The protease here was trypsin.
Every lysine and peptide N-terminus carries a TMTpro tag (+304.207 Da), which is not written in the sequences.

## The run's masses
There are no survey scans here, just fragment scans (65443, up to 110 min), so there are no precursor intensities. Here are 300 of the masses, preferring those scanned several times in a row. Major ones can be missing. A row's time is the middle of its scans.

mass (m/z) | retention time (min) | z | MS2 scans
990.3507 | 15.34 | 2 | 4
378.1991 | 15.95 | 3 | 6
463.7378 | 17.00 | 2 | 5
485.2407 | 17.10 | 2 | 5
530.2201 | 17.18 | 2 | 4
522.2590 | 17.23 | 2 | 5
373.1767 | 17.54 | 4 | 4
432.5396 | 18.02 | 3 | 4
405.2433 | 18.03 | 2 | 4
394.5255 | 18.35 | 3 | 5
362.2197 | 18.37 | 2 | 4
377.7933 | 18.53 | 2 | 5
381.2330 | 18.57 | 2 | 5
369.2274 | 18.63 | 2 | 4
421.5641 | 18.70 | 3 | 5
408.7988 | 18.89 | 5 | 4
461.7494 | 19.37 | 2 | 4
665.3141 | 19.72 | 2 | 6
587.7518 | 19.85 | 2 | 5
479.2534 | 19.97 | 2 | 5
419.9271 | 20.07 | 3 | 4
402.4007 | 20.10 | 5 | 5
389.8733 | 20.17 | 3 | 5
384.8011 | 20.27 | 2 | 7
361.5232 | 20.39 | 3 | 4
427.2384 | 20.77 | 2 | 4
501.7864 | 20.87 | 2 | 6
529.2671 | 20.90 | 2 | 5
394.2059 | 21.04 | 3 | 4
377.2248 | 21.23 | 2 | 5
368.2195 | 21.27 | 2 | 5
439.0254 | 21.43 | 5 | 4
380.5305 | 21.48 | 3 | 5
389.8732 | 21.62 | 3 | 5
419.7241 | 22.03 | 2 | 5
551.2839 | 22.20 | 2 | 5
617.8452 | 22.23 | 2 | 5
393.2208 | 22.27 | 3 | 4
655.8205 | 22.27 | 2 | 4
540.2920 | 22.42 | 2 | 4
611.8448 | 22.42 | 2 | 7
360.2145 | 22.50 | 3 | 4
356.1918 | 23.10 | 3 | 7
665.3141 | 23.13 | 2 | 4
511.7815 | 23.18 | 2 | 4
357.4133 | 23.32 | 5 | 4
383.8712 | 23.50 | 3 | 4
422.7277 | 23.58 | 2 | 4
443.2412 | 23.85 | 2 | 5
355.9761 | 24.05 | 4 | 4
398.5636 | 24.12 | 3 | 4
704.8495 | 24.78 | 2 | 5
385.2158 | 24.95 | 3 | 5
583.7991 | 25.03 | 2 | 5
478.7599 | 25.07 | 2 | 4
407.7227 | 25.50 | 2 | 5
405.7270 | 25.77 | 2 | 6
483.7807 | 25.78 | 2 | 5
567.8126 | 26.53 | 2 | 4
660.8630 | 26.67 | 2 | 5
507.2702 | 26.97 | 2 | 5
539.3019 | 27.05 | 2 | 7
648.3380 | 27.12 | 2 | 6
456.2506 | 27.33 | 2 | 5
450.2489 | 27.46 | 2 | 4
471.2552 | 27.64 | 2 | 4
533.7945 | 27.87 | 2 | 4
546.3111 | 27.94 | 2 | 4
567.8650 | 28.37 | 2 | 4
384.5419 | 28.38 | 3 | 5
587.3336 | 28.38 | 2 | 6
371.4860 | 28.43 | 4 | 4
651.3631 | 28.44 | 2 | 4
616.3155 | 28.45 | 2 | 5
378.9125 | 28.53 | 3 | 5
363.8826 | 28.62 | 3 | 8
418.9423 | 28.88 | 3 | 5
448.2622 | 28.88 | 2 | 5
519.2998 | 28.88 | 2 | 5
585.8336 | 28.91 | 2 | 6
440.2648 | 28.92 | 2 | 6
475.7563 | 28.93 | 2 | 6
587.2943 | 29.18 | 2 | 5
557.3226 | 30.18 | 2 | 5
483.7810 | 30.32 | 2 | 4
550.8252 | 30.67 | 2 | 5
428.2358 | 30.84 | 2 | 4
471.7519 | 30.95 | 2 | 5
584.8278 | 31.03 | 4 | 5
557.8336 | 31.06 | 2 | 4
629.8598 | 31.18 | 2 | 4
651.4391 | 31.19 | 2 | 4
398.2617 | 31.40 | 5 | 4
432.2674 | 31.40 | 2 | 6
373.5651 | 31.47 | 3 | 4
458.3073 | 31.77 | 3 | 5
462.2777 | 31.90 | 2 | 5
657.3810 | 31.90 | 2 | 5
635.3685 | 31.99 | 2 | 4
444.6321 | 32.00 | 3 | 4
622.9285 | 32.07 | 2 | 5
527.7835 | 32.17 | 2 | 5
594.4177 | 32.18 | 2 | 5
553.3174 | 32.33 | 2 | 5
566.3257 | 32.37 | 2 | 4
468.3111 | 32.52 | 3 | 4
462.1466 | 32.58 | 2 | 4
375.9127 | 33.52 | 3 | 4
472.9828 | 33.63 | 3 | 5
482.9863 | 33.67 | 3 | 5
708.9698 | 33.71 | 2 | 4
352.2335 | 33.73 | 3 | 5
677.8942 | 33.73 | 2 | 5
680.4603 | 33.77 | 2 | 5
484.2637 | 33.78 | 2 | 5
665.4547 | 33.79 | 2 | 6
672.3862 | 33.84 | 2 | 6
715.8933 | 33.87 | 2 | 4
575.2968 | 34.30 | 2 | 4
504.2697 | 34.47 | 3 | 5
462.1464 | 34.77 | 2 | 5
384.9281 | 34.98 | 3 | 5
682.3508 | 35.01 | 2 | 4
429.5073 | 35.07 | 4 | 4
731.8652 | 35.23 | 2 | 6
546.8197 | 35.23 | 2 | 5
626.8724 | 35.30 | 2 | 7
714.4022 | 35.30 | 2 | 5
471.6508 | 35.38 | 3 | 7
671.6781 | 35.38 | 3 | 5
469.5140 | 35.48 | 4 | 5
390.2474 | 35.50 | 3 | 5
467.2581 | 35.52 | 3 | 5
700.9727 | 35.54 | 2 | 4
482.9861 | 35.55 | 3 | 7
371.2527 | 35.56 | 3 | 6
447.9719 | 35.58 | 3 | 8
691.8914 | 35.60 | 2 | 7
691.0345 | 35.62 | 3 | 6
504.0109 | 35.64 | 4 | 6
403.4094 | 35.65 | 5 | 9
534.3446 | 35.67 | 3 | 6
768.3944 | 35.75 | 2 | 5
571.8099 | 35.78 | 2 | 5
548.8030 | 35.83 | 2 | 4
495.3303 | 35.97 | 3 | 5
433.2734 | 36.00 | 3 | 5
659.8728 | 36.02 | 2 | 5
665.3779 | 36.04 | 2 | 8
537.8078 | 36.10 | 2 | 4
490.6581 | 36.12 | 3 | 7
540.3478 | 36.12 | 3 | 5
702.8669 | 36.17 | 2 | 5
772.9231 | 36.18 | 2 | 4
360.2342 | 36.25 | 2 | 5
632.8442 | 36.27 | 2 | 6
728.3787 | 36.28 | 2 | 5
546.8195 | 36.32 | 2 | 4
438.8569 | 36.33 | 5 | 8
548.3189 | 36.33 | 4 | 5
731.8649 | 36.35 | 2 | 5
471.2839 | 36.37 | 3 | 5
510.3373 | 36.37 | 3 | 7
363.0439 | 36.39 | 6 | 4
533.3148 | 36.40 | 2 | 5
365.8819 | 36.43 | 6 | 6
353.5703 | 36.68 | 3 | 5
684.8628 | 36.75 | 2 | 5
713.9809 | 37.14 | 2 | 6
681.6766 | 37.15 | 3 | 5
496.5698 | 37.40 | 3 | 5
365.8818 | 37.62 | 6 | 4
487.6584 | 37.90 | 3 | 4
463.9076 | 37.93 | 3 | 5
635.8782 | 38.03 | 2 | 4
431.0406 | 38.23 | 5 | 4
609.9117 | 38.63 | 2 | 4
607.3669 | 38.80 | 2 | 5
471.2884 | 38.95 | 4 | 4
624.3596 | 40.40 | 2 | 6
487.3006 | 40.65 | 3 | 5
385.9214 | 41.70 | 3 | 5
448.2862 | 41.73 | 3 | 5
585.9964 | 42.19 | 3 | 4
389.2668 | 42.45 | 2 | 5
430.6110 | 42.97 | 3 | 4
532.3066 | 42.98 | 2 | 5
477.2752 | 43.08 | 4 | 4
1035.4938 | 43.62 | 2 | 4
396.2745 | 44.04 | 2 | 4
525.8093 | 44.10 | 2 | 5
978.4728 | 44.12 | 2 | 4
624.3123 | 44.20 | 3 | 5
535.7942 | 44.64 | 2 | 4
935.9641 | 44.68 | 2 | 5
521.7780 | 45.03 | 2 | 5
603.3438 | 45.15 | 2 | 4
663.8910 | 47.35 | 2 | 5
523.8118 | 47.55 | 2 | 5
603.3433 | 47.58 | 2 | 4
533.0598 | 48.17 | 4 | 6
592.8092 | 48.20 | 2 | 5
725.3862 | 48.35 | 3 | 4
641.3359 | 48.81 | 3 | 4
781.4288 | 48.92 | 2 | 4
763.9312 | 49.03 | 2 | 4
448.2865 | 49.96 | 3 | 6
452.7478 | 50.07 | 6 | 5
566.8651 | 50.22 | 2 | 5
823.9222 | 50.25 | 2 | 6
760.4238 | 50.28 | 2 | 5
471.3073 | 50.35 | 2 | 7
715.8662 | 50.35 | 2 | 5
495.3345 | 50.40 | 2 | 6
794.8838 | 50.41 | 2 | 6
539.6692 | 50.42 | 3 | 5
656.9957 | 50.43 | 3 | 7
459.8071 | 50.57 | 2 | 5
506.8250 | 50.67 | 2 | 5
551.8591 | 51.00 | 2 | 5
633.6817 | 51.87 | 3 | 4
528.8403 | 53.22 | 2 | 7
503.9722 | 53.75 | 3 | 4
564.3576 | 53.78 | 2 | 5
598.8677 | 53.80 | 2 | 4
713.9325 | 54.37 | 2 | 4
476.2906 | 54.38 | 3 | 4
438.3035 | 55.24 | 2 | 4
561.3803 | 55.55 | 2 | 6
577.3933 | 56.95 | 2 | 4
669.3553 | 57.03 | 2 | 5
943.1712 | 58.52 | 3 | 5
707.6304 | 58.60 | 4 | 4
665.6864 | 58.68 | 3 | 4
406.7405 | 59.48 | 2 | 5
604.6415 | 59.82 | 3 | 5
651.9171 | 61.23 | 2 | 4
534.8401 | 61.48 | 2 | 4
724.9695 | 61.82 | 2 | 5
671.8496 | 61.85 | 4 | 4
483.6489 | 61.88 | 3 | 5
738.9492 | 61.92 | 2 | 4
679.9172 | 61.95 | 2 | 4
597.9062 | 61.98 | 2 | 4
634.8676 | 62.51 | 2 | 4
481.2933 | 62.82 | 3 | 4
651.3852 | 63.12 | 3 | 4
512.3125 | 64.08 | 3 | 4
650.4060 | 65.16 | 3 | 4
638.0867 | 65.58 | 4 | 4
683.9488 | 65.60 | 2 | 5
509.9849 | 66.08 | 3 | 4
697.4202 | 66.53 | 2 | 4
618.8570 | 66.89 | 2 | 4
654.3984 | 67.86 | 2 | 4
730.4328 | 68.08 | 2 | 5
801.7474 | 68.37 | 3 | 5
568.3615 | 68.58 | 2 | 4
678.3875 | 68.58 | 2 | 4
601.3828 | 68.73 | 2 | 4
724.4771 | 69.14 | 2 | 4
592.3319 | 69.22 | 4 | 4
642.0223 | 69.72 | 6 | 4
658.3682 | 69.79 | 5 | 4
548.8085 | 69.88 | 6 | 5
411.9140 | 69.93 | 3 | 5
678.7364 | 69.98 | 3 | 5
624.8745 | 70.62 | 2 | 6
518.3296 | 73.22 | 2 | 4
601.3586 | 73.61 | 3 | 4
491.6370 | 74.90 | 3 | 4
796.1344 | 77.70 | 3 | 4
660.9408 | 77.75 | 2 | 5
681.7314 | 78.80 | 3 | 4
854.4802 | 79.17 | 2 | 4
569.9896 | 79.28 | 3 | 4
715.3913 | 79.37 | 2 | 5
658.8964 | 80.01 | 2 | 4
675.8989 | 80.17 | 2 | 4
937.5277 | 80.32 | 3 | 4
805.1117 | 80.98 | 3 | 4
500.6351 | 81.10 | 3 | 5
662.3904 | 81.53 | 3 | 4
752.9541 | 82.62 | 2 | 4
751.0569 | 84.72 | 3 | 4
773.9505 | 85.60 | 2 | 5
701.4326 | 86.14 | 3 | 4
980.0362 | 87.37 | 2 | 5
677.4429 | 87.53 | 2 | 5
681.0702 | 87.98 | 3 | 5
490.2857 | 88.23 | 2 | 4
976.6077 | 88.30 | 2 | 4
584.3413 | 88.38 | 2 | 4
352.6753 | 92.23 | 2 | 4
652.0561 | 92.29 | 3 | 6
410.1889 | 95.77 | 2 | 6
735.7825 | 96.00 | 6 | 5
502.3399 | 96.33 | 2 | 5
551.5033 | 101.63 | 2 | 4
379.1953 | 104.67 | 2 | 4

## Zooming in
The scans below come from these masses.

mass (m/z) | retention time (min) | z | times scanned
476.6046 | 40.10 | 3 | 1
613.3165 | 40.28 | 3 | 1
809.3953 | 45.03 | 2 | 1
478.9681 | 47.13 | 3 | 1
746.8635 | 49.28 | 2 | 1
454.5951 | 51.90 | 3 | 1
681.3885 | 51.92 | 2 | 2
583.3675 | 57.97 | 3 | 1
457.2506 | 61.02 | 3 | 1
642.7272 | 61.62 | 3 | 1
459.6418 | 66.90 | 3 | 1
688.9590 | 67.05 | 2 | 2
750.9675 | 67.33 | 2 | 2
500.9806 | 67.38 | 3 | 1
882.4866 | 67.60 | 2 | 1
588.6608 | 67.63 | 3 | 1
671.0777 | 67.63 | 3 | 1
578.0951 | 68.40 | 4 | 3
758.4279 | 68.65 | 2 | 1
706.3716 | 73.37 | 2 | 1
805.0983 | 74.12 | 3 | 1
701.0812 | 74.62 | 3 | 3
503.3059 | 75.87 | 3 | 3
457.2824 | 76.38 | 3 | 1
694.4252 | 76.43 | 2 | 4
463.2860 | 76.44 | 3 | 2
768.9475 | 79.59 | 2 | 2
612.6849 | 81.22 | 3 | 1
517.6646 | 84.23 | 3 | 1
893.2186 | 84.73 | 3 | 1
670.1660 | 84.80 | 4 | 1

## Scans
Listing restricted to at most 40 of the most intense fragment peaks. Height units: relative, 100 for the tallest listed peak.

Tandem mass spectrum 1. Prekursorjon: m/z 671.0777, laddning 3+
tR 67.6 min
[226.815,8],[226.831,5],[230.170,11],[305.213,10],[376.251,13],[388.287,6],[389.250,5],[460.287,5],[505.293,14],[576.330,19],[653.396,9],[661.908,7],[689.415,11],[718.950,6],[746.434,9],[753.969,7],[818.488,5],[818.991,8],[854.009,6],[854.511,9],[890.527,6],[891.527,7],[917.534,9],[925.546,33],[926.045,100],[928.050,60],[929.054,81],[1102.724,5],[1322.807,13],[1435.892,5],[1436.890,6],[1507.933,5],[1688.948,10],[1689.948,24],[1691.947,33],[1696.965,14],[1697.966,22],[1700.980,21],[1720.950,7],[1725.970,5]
Peak labels:
305.213,tag ion
376.251,b1
389.250,y3
460.287,y4
505.293,b2
576.330,b3
653.396,y6-NH3
661.908,y9^2
689.415,b4
746.434,b5
753.969,y11^2
818.488,y12^2
818.991,y12^2 isotope
1102.724,y7
1322.807,y9
1435.892,y10
1436.890,y10 isotope
Putative peptide: AEALGYKPLATIR - 0.99

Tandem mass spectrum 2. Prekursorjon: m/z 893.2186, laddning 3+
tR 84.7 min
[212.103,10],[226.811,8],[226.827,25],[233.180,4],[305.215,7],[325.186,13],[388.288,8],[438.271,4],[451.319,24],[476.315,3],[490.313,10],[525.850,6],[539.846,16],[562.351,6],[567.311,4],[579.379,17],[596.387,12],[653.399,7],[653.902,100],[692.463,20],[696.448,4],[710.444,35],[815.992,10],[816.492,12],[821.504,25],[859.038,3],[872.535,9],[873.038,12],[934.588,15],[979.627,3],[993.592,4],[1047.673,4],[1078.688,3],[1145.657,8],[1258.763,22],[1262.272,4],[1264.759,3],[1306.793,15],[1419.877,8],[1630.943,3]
Peak labels:
212.103,PN internal
305.215,tag ion
325.186,IPN internal
438.271,IPNL internal
451.319,y1
490.313,b3^2
539.846,b4^2
562.351,y2-NH3
567.311,PNLIE internal
579.379,y2
596.387,b5^2
653.902,b6^2
692.463,y3
710.444,b7^2
815.992,b9^2
816.492,b9^2 isotope
821.504,y4
872.535,b10^2
873.038,b10^2 isotope
934.588,y5
993.592,b12^2
1047.673,y6
1078.688,b4
1258.763,y8
1306.793,b6
1419.877,b7
Putative peptide: NKQVIDIPNLIELQK - 0.99

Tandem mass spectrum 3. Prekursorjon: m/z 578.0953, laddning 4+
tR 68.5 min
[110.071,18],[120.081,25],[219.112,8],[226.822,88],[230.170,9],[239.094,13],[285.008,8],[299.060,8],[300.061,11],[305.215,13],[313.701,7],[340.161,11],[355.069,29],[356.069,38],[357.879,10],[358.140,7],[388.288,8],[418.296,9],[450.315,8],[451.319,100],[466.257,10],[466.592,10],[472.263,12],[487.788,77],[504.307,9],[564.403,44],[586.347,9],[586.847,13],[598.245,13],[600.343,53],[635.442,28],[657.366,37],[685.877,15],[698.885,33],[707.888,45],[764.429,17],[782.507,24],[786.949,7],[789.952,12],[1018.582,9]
Peak labels:
120.081,immonium F
219.112,FA internal
305.215,tag ion
340.161,NPQ internal
451.319,y1
487.788,b6^2
564.403,y2
600.343,b8^2
635.442,y3
657.366,b9^2
698.885,b10-H2O^2
707.888,b10^2
764.429,b11^2
782.507,y4
Putative peptide: RQAVTNPQNTLFAIK - 0.99

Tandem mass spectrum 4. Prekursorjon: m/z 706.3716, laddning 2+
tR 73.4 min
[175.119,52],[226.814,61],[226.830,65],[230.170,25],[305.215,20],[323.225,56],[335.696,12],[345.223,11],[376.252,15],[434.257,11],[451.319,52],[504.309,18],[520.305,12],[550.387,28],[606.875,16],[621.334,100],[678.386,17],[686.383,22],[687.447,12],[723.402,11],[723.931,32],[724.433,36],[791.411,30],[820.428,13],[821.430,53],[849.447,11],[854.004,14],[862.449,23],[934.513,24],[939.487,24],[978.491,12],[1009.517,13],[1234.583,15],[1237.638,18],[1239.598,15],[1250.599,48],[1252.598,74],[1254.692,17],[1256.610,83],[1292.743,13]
Peak labels:
175.119,y1
305.215,tag ion
434.257,b1
621.334,y5
791.411,b4
849.447,y7
862.449,b5
978.491,y8
1009.517,b6
1237.638,b8
Putative peptide: EEIDAFLDR - 0.99

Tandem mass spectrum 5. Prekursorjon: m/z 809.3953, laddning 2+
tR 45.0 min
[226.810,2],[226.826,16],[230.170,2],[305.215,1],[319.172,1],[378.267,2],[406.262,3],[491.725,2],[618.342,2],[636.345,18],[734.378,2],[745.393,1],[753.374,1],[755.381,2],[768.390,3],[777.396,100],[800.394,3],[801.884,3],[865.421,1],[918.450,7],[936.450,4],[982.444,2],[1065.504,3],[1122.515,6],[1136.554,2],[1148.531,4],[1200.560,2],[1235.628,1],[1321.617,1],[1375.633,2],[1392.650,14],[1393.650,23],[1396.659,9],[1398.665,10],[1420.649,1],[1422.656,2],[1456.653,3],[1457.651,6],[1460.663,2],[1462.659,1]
Peak labels:
305.215,tag ion
319.172,y3
378.267,a1
406.262,b1
618.342,y6-H2O
636.345,y6
753.374,b4
777.396,parent-CH4SO^2
800.394,parent-H2O^2
865.421,y8
918.450,y9-H2O
936.450,y9
982.444,b6
1065.504,y10
1136.554,b8-CH4SO
1148.531,y11-CH4SO
1200.560,b8
1235.628,b9-CH4SO
Putative peptide: TM(ox)EANDFAVGSR - 0.99

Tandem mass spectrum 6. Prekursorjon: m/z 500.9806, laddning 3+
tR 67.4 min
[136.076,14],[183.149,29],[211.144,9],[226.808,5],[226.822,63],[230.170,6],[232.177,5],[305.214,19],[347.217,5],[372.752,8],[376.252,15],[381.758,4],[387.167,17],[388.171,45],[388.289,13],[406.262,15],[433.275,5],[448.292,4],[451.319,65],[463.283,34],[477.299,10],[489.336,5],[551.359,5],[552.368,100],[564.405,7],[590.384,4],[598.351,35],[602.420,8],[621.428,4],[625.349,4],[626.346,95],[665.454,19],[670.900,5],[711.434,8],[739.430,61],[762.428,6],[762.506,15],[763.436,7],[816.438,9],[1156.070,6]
Peak labels:
136.076,immonium Y
183.149,LP-CO internal
211.144,LP internal
305.214,tag ion
372.752,y4-H2O^2
381.758,y4^2
406.262,b1
451.319,y1
463.283,b2
552.368,y2
598.351,a3
626.346,b3
665.454,y3
711.434,a4
739.430,b4
762.506,y4
Putative peptide: TGYLPITK - 0.99

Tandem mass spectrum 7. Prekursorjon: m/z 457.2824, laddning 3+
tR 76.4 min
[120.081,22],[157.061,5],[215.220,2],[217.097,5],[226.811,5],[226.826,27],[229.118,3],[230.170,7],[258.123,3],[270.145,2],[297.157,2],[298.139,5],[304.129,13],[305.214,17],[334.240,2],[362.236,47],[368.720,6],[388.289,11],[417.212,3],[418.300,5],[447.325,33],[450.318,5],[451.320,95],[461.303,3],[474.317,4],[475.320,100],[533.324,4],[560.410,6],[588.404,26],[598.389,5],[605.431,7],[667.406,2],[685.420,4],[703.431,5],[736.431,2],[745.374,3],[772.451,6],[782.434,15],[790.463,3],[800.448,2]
Peak labels:
120.081,immonium F
217.097,S(-h2o)F internal
229.118,LD internal
298.139,LDS(-h2o) internal
305.214,tag ion
334.240,a1
362.236,b1
447.325,a2
451.320,y1
475.320,b2
560.410,a3
588.404,b3
598.389,y2
667.406,y3
685.420,b4-H2O
703.431,b4
772.451,b5
782.434,y4
Putative peptide: GILDS(-h2o)FK - 0.80; else GILD(-h2o)SFK - 0.10

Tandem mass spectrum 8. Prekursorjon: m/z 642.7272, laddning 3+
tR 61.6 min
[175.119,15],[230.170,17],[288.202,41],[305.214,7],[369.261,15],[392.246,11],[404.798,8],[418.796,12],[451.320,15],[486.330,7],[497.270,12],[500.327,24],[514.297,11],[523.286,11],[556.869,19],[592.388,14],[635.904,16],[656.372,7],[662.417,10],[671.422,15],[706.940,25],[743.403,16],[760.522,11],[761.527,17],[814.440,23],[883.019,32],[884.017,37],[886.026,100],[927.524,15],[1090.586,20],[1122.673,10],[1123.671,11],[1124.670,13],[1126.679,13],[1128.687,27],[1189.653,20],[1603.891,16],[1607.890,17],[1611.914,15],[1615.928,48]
Peak labels:
175.119,y1
288.202,y2
305.214,tag ion
369.261,b1^2
418.796,b2^2
497.270,y4-NH3
500.327,b3^2
514.297,y4
556.869,b4^2
592.388,b5^2
635.904,b6^2
656.372,y6
662.417,b7-H2O^2
671.422,b7^2
706.940,b8^2
743.403,y7
814.440,y8
927.524,y9
1090.586,y10
1189.653,y11
Putative peptide: KVYLASAAPEIR - 0.99

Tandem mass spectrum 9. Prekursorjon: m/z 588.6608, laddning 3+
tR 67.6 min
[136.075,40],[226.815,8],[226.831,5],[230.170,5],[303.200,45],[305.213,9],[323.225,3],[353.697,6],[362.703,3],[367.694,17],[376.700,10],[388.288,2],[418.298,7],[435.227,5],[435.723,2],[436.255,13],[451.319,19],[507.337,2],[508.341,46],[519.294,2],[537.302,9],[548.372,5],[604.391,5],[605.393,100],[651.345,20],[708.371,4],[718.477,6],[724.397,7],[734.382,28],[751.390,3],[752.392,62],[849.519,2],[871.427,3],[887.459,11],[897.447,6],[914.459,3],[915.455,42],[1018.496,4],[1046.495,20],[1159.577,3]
Peak labels:
136.075,immonium Y
303.200,y3^2
305.213,tag ion
436.255,b1
451.319,y1
508.341,y2
519.294,b2-H2O
537.302,b2
605.393,y3
651.345,b3
718.477,y4
724.397,a4
734.382,b4-H2O
752.392,b4
849.519,y5
887.459,a5
897.447,b5-H2O
915.455,b5
1018.496,a6
1046.495,b6
1159.577,b7
Putative peptide: MTNTYMLPGK - 0.99

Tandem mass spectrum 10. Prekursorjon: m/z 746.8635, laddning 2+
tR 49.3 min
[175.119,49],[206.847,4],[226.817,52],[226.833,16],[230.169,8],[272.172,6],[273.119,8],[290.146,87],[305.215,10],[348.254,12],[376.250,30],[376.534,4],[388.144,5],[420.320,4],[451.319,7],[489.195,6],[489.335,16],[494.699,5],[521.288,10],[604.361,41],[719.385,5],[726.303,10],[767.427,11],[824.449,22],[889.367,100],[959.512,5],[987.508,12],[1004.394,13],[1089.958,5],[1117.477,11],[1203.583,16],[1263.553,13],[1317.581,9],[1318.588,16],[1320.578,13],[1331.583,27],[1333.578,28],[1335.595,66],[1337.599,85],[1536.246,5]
Peak labels:
175.119,y1
273.119,y2-NH3
290.146,y2
305.215,tag ion
348.254,a1
376.250,b1
388.144,y3-NH3
489.195,y4-NH3
489.335,b2
604.361,b3
726.303,y6
767.427,b4
824.449,b5
889.367,y7
959.512,a6
987.508,b6
1004.394,y8
1117.477,y9
1203.583,b8
Putative peptide: AIN(deam)YGYTDDR - 0.99

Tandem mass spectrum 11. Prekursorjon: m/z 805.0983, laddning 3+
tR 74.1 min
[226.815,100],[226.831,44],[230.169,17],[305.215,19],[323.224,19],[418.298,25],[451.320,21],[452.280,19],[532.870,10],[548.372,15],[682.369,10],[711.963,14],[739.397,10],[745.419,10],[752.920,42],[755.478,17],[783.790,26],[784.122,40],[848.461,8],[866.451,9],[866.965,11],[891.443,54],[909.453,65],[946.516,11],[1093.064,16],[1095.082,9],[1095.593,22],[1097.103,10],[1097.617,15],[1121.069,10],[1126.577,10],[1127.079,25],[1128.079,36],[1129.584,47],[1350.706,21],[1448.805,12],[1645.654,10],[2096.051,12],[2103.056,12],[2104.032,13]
Peak labels: none
Putative peptide: none found

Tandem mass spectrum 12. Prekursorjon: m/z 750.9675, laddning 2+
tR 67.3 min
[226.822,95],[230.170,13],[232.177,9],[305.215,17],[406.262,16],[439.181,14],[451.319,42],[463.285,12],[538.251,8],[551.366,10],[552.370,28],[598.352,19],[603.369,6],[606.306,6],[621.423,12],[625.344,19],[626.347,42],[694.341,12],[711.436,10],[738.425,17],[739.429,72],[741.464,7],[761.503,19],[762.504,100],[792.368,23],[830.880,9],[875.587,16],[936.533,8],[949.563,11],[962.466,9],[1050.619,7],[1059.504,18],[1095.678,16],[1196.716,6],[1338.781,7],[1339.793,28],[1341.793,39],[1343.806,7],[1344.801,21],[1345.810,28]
The same neutral mass as scan 6, in a different charge state and at about the same time. Recurring here: scan 6's b1, b2, b3, b4, y1, y2 and y4.
Peak labels:
305.215,tag ion
406.262,b1
451.319,y1
463.285,b2
552.370,y2
598.352,a3
626.347,b3
711.436,a4
739.429,b4
762.504,y4
875.587,y5
949.563,b6
1050.619,b7
1095.678,y7
Putative peptide: TGYLPITK - 0.99

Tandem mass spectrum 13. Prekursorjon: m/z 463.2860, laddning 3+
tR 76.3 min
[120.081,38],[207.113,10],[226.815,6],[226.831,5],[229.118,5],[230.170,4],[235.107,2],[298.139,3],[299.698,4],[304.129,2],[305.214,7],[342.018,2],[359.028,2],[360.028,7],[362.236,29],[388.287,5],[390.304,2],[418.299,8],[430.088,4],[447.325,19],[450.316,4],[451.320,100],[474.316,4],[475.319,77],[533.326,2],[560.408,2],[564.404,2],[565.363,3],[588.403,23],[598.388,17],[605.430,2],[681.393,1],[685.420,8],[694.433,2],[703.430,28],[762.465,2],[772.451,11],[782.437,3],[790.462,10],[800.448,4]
Peak labels:
120.081,immonium F
207.113,SF-CO internal
229.118,LD internal
235.107,SF internal
299.698,y2^2
305.214,tag ion
362.236,b1
447.325,a2
451.320,y1
475.319,b2
560.408,a3
588.403,b3
598.388,y2
685.420,y3
703.430,b4
762.465,a5
772.451,b5-H2O
782.437,y4-H2O
790.462,b5
800.448,y4
Putative peptide: GILDSFK - 0.99

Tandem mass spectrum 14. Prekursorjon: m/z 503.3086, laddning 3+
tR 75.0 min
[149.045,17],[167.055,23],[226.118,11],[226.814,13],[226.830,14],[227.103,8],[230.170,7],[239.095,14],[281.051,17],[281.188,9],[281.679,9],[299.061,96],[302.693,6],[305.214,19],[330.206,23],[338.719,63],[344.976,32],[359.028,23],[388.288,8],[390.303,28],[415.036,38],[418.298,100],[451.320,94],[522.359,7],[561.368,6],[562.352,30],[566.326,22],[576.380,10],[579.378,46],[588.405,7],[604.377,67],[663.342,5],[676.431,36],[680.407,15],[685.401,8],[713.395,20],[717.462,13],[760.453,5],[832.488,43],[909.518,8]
Peak labels:
226.118,PQ internal
281.679,y2-NH3^2
305.214,tag ion
330.206,y3-NH3^2
338.719,y3^2
390.303,a1
418.298,b1
451.320,y1
561.368,y2-H2O
562.352,y2-NH3
576.380,a2
579.378,y2
604.377,b2
676.431,y3
717.462,b3
832.488,b4
Putative peptide: IWLDPQK - 0.99

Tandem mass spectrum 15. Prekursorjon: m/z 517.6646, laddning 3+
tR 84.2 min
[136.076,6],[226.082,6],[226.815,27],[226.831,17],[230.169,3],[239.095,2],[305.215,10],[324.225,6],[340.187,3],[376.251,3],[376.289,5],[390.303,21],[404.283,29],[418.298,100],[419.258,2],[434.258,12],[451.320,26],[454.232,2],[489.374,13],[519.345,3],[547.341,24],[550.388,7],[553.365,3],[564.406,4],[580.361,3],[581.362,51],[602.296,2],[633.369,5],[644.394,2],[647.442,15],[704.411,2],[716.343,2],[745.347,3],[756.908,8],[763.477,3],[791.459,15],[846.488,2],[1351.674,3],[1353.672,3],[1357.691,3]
Peak labels:
305.215,tag ion
324.225,y3^2
434.258,b1
451.320,y1
519.345,a2
547.341,b2
550.388,y2
644.394,b3
647.442,y3
791.459,b4
Putative peptide: EIPFIPVK - 0.99

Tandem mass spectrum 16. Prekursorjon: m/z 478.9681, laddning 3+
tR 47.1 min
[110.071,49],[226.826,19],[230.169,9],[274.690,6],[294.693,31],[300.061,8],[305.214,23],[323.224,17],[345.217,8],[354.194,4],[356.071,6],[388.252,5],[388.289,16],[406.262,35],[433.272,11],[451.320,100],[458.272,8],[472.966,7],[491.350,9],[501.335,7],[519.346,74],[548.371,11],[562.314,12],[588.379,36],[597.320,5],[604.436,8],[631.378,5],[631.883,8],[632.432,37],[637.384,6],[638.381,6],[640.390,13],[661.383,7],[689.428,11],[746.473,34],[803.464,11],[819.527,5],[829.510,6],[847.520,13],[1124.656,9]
Peak labels:
110.071,immonium H
294.693,y2^2
305.214,tag ion
345.217,y3^2
406.262,b1
451.320,y1
472.966,parent-H2O^3
491.350,a2
501.335,b2-H2O
519.346,b2
588.379,y2
604.436,a3
632.432,b3
689.428,y3
746.473,b4
803.464,y4
819.527,a5
829.510,b5-H2O
847.520,b5
Putative peptide: TLINTHK - 0.99

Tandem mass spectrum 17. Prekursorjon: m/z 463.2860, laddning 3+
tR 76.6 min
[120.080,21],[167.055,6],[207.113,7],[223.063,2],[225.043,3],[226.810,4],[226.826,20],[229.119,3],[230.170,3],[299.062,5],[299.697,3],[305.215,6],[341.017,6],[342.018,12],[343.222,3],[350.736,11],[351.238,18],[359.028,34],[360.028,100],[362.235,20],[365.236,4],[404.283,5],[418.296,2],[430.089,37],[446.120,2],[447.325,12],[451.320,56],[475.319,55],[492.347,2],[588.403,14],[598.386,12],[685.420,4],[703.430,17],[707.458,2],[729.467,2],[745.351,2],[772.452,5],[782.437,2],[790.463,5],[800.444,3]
The same precursor as scan 13 and at about the same time. The peaks in common include that scan's b3, b4, b5, y1, y2, y2^2, y3 and y4.
Peak labels:
120.080,immonium F
229.119,LD internal
299.697,y2^2
305.215,tag ion
362.235,b1
447.325,a2
451.320,y1
475.319,b2
588.403,b3
598.386,y2
685.420,y3
703.430,b4
772.452,b5-H2O
782.437,y4-H2O
790.463,b5
800.444,y4
Putative peptide: GILDSFK - 0.99

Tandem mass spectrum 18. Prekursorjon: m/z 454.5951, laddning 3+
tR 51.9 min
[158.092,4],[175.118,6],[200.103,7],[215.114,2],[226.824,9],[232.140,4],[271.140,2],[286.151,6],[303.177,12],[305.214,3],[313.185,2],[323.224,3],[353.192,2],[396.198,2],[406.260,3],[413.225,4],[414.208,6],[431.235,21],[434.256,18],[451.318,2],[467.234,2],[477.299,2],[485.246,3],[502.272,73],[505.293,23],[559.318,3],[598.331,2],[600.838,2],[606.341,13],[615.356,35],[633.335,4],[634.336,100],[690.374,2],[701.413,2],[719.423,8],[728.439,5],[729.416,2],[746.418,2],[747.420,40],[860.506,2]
Peak labels:
158.092,y1-NH3
175.118,y1
200.103,AQ internal
215.114,y2-NH3
232.140,y2
271.140,AQA internal
286.151,y3-NH3
303.177,y3
305.214,tag ion
313.185,IAQ internal
406.260,a1
413.225,y4-H2O
414.208,y4-NH3
431.235,y4
434.256,b1
477.299,a2
485.246,y5-NH3
502.272,y5
505.293,b2
598.331,y6-NH3
606.341,a3
615.356,y6
634.336,b3
719.423,a4
728.439,y7
729.416,b4-H2O
747.420,b4
860.506,b5
Putative peptide: EAEIIAQAGR - 0.99

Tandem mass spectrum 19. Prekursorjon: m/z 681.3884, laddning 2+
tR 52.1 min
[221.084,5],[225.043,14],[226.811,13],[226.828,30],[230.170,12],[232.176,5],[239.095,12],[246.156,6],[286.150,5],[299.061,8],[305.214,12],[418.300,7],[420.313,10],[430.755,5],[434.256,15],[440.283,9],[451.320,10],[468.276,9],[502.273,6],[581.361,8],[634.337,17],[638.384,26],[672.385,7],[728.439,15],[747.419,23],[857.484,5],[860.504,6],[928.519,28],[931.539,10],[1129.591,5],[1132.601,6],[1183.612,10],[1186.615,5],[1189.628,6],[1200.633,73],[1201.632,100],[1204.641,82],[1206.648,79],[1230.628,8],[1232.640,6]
The same neutral mass as scan 18, in a different charge state and at about the same time. Recurring here: scan 18's b1, b3, b4, b5, y5 and y7.
Peak labels:
286.150,y3-NH3
305.214,tag ion
434.256,b1
502.273,y5
634.337,b3
672.385,parent-H2O^2
728.439,y7
747.419,b4
857.484,y8
860.504,b5
928.519,y9
931.539,b6
Putative peptide: EAEIIAQAGR - 0.99

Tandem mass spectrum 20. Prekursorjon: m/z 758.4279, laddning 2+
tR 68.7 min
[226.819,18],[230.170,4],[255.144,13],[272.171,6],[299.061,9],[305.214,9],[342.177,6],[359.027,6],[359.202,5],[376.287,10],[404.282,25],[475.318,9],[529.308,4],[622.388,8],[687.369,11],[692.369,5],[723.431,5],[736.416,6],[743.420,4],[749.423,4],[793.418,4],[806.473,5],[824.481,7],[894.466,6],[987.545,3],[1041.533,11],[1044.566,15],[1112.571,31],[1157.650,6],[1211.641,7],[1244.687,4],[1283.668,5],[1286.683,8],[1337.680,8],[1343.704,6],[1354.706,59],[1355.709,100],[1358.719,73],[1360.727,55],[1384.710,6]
Peak labels:
255.144,y2-NH3
272.171,y2
305.214,tag ion
342.177,y3-NH3
359.202,y3
376.287,a1
404.282,b1
475.318,b2
529.308,y5
622.388,b3
692.369,y6
723.431,b4
749.423,parent-H2O^2
793.418,y7
806.473,b5-H2O
824.481,b5
894.466,y8
987.545,b6
1041.533,y9
1044.566,b7
1112.571,y10
1157.650,b8
1244.687,b9
Putative peptide: VAFTTYGISPR - 0.99

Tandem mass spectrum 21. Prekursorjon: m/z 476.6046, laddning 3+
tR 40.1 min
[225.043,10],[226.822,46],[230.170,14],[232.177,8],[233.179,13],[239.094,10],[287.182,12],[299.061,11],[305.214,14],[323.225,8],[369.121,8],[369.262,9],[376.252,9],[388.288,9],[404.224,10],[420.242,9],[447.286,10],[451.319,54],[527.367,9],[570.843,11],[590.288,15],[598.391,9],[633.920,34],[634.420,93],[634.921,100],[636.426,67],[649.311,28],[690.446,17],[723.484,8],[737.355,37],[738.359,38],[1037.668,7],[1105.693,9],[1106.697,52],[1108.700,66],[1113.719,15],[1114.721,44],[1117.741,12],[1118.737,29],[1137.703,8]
Peak labels: none
Putative peptide: no peptide assigned

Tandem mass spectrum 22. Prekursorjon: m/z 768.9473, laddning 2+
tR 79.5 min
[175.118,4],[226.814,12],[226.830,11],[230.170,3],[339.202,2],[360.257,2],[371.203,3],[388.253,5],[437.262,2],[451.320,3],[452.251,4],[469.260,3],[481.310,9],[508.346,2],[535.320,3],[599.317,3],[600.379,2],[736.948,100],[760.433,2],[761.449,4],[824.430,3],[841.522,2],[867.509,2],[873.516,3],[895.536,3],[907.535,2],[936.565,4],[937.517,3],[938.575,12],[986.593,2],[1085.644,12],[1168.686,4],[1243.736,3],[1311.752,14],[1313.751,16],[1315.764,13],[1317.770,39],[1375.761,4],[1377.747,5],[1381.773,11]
Peak labels:
175.118,y1
371.203,y3-NH3
452.251,b1
535.320,b2-CH4SO
599.317,b2
600.379,y5
736.948,parent-CH4SO^2
760.433,parent-NH3^2
824.430,b4
841.522,y7
873.516,b5-CH4SO
937.517,b5
938.575,y8
986.593,b6-CH4SO
1085.644,y9
Putative peptide: M(ox)FPQILVNVR - 0.99

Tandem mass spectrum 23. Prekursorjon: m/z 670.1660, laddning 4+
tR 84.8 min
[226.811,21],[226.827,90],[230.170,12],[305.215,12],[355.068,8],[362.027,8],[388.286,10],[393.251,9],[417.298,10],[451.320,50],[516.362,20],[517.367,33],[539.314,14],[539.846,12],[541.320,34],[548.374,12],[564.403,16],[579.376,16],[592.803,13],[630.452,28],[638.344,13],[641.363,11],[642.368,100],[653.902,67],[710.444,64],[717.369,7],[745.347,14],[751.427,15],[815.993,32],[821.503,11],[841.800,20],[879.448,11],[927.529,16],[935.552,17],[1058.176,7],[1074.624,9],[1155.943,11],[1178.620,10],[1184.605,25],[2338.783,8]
Same neutral mass as scan 2, at another charge and at about the same time. The peaks in common include that scan's b4^2, b6^2, b7^2, b9^2, y1, y2 and y4.
Peak labels:
305.215,tag ion
451.320,y1
539.846,b4^2
579.376,y2
653.902,b6^2
710.444,b7^2
815.993,b9^2
821.503,y4
Putative peptide: NKQVIDIPNLIELQK - 0.99

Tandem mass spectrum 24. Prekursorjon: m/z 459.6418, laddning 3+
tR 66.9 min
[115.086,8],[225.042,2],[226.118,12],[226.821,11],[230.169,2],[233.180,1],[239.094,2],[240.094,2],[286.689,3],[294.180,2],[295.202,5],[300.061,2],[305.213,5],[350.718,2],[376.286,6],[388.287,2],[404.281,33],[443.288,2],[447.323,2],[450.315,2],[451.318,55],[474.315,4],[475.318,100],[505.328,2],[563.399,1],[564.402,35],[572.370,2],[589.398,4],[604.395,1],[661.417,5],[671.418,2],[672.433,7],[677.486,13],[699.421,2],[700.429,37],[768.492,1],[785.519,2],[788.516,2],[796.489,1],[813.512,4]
Peak labels:
226.118,PQ internal
305.213,tag ion
376.286,a1
404.281,b1
443.288,y5-NH3^2
447.323,a2
451.318,y1
475.318,b2
564.402,y2
572.370,b3
672.433,a4
677.486,y3
700.429,b4
785.519,a5
788.516,y4-NH3
796.489,b5-NH3
813.512,b5
Putative peptide: VAPQLLK - 0.99

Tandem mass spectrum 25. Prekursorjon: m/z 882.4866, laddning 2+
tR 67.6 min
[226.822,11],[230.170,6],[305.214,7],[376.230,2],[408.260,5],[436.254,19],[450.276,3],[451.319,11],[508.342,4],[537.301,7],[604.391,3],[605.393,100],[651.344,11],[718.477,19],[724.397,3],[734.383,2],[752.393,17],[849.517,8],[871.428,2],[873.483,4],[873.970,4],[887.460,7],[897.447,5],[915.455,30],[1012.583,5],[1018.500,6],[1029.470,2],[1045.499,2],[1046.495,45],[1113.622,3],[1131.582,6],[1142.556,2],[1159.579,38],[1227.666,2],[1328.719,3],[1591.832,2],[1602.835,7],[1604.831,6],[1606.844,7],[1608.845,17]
Same neutral mass as scan 9, at another charge and at about the same time. The peaks in common include that scan's b5, b6, b7, y1, y2, y3, y4 and y5.
Peak labels:
305.214,tag ion
408.260,a1
436.254,b1
451.319,y1
508.342,y2
537.301,b2
605.393,y3
651.344,b3
718.477,y4
724.397,a4
734.383,b4-H2O
752.393,b4
849.517,y5
873.483,parent-H2O^2
873.970,parent-NH3^2
887.460,a5
897.447,b5-H2O
915.455,b5
1012.583,y6
1018.500,a6
1029.470,b6-NH3
1046.495,b6
1113.622,y7
1131.582,a7
1142.556,b7-NH3
1159.579,b7
1227.666,y8
1328.719,y9
Putative peptide: MTNTYMLPGK - 0.99

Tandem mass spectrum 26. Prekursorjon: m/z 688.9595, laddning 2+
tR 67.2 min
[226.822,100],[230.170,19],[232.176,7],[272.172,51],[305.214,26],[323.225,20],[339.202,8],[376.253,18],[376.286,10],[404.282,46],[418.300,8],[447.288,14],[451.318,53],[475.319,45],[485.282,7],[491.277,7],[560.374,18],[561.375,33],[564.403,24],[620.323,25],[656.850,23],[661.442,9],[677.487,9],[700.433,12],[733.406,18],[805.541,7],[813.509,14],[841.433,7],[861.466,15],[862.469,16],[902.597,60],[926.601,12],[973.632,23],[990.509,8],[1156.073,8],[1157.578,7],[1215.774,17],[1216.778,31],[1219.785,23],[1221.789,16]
The same neutral mass as scan 24, at another charge and at about the same time. Shared peaks include that scan's b1, b2, b4, b5, y1, y2 and y3.
Peak labels:
305.214,tag ion
339.202,PQL internal
376.286,a1
404.282,b1
451.318,y1
475.319,b2
564.403,y2
677.487,y3
700.433,b4
805.541,y4
813.509,b5
902.597,y5
926.601,b6
973.632,y6
Putative peptide: VAPQLLK - 0.99

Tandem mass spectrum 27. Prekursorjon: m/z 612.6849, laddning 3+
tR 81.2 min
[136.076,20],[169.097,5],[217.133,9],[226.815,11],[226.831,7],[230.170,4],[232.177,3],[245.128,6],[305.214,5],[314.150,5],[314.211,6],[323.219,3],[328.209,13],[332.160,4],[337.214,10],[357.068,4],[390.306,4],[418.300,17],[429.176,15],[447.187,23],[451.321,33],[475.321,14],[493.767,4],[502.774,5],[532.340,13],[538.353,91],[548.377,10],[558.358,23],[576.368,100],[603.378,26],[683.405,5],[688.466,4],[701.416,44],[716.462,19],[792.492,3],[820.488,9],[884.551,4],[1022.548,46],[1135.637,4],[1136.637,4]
Peak labels:
136.076,immonium Y
217.133,PF-CO internal
245.128,PF internal
305.214,tag ion
314.150,PFS-H2O internal
332.160,PFS internal
390.306,a1
418.300,b1
447.187,PFSD internal
451.321,y1
475.321,b2
538.353,y2
548.377,a3
558.358,b3-H2O
576.368,b3
683.405,y3-H2O
701.416,y3
792.492,a5
820.488,b5
1022.548,b7
1135.637,b8
1136.637,b8 isotope
Putative peptide: IGTPFSDLYSK - 0.99

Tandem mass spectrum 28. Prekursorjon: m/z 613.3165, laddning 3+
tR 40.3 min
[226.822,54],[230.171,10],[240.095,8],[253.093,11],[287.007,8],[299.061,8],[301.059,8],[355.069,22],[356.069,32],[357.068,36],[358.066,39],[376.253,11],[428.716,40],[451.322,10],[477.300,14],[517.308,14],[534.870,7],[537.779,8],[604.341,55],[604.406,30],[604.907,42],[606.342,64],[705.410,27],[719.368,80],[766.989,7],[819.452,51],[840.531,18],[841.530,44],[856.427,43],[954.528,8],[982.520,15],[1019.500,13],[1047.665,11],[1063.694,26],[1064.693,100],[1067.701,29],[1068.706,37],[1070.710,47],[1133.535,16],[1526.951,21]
Peak labels:
376.253,b1
428.716,y8^2
477.300,b2
517.308,y5
604.341,y6
606.342,b3
705.410,b4
719.368,y7
819.452,b5
856.427,y8
954.528,a6
982.520,b6
1019.500,y9
1133.535,y10
Putative peptide: ATEVNYHDSGATIR - 0.99

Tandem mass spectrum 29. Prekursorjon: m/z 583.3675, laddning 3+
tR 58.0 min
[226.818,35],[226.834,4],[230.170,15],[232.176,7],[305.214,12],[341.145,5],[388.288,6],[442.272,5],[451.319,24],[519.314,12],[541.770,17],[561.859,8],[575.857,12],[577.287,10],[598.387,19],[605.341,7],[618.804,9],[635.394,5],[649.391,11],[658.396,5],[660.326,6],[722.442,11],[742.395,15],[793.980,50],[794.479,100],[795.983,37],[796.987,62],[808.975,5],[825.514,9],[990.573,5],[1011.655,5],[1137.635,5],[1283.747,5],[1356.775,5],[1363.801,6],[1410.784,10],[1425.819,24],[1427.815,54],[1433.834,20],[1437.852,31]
Peak labels:
305.214,tag ion
451.319,y1
519.314,b4^2
575.857,b5^2
598.387,y2
649.391,b6^2
825.514,y4
Putative peptide: GKENLFK - 0.90

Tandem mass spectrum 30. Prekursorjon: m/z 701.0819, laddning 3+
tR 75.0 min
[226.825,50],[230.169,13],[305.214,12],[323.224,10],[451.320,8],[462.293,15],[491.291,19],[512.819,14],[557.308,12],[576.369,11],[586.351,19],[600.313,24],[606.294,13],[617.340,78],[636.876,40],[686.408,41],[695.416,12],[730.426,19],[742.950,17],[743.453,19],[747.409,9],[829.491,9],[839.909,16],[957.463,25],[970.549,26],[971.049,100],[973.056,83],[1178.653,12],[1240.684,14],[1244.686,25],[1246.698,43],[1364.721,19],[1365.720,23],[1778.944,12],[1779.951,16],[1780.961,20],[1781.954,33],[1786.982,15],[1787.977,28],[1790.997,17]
Peak labels:
305.214,tag ion
462.293,b3^2
512.819,b4^2
586.351,b5^2
600.313,y5-NH3
617.340,y5
636.876,b6^2
686.408,b7^2
730.426,y6
742.950,b8^2
743.453,b8^2 isotope
829.491,y7
1178.653,y10
1364.721,y12
1365.720,y12 isotope
Putative peptide: KGETFTVLPPTFR - 0.99

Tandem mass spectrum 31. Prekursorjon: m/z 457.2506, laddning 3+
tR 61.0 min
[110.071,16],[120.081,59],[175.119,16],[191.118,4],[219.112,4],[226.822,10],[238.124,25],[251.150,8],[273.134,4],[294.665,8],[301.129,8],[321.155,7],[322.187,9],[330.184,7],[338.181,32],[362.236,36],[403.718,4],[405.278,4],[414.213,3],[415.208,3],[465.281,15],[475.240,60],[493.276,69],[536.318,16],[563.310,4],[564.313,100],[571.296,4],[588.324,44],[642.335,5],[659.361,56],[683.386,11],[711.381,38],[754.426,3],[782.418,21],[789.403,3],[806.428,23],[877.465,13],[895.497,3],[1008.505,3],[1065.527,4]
Peak labels:
110.071,immonium H
120.081,immonium F
175.119,y1
191.118,AF-CO internal
219.112,AF internal
238.124,y3^2
251.150,LH internal
273.134,HY-CO internal
294.665,y4^2
301.129,HY internal
321.155,y2-NH3
322.187,ALH internal
330.184,y5^2
338.181,y2
362.236,b1
403.718,y6^2
414.213,LHY internal
465.281,a2
475.240,y3
493.276,b2
536.318,a3
564.313,b3
571.296,y4-NH3
588.324,y4
642.335,y5-NH3
659.361,y5
683.386,a4
711.381,b4
754.426,a5
782.418,b5
789.403,y6-NH3
806.428,y6
877.465,y7
895.497,b6
1008.505,y8
Putative peptide: GMAFALHYR - 0.99

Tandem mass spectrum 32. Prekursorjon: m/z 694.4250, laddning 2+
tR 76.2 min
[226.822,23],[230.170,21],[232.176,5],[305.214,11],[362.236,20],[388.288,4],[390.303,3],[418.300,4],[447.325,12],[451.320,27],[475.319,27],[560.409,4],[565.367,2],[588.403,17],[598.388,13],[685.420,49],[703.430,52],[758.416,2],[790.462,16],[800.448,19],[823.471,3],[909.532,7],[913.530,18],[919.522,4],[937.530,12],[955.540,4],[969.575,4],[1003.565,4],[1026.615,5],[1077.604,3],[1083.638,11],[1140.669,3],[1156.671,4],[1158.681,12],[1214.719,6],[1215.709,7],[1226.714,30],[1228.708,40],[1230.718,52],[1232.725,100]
The same neutral mass as scan 13, in a different charge state and at about the same time. Shared peaks include scan 13's b2, b3, b4, b5, y1, y2, y3 and y4.
Peak labels:
305.214,tag ion
362.236,b1
447.325,a2
451.320,y1
475.319,b2
560.409,a3
588.403,b3
598.388,y2
685.420,y3
703.430,b4
790.462,b5
800.448,y4
909.532,a6
913.530,y5
919.522,b6-H2O
937.530,b6
1026.615,y6
Putative peptide: GILDSFK - 0.99

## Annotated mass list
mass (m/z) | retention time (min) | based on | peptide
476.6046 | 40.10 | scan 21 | unknown
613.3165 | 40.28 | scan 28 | ATEVNYHDSGATIR
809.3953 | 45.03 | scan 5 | TM(ox)EANDFAVGSR
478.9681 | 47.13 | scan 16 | TLINTHK
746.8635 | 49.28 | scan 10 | AIN(deam)YGYTDDR
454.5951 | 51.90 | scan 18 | EAEIIAQAGR
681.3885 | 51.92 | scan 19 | EAEIIAQAGR
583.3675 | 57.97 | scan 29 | GKENLFK
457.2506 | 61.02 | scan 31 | GMAFALHYR
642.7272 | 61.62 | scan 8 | KVYLASAAPEIR
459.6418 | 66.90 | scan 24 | VAPQLLK
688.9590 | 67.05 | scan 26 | VAPQLLK
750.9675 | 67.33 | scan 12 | TGYLPITK
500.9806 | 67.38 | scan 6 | TGYLPITK
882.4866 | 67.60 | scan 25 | MTNTYMLPGK
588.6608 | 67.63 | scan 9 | MTNTYMLPGK
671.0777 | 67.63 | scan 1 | AEALGYKPLATIR
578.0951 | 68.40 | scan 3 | RQAVTNPQNTLFAIK
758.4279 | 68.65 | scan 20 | VAFTTYGISPR
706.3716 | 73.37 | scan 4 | EEIDAFLDR
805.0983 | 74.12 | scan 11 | unknown
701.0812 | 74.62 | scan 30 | KGETFTVLPPTFR
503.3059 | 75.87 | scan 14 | IWLDPQK
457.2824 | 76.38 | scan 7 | GILDS(-h2o)FK (site uncertain)
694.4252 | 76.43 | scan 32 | GILDSFK
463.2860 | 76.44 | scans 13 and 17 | GILDSFK
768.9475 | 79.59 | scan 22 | M(ox)FPQILVNVR
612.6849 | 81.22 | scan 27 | IGTPFSDLYSK
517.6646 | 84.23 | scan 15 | EIPFIPVK
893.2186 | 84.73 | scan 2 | NKQVIDIPNLIELQK
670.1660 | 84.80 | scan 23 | NKQVIDIPNLIELQK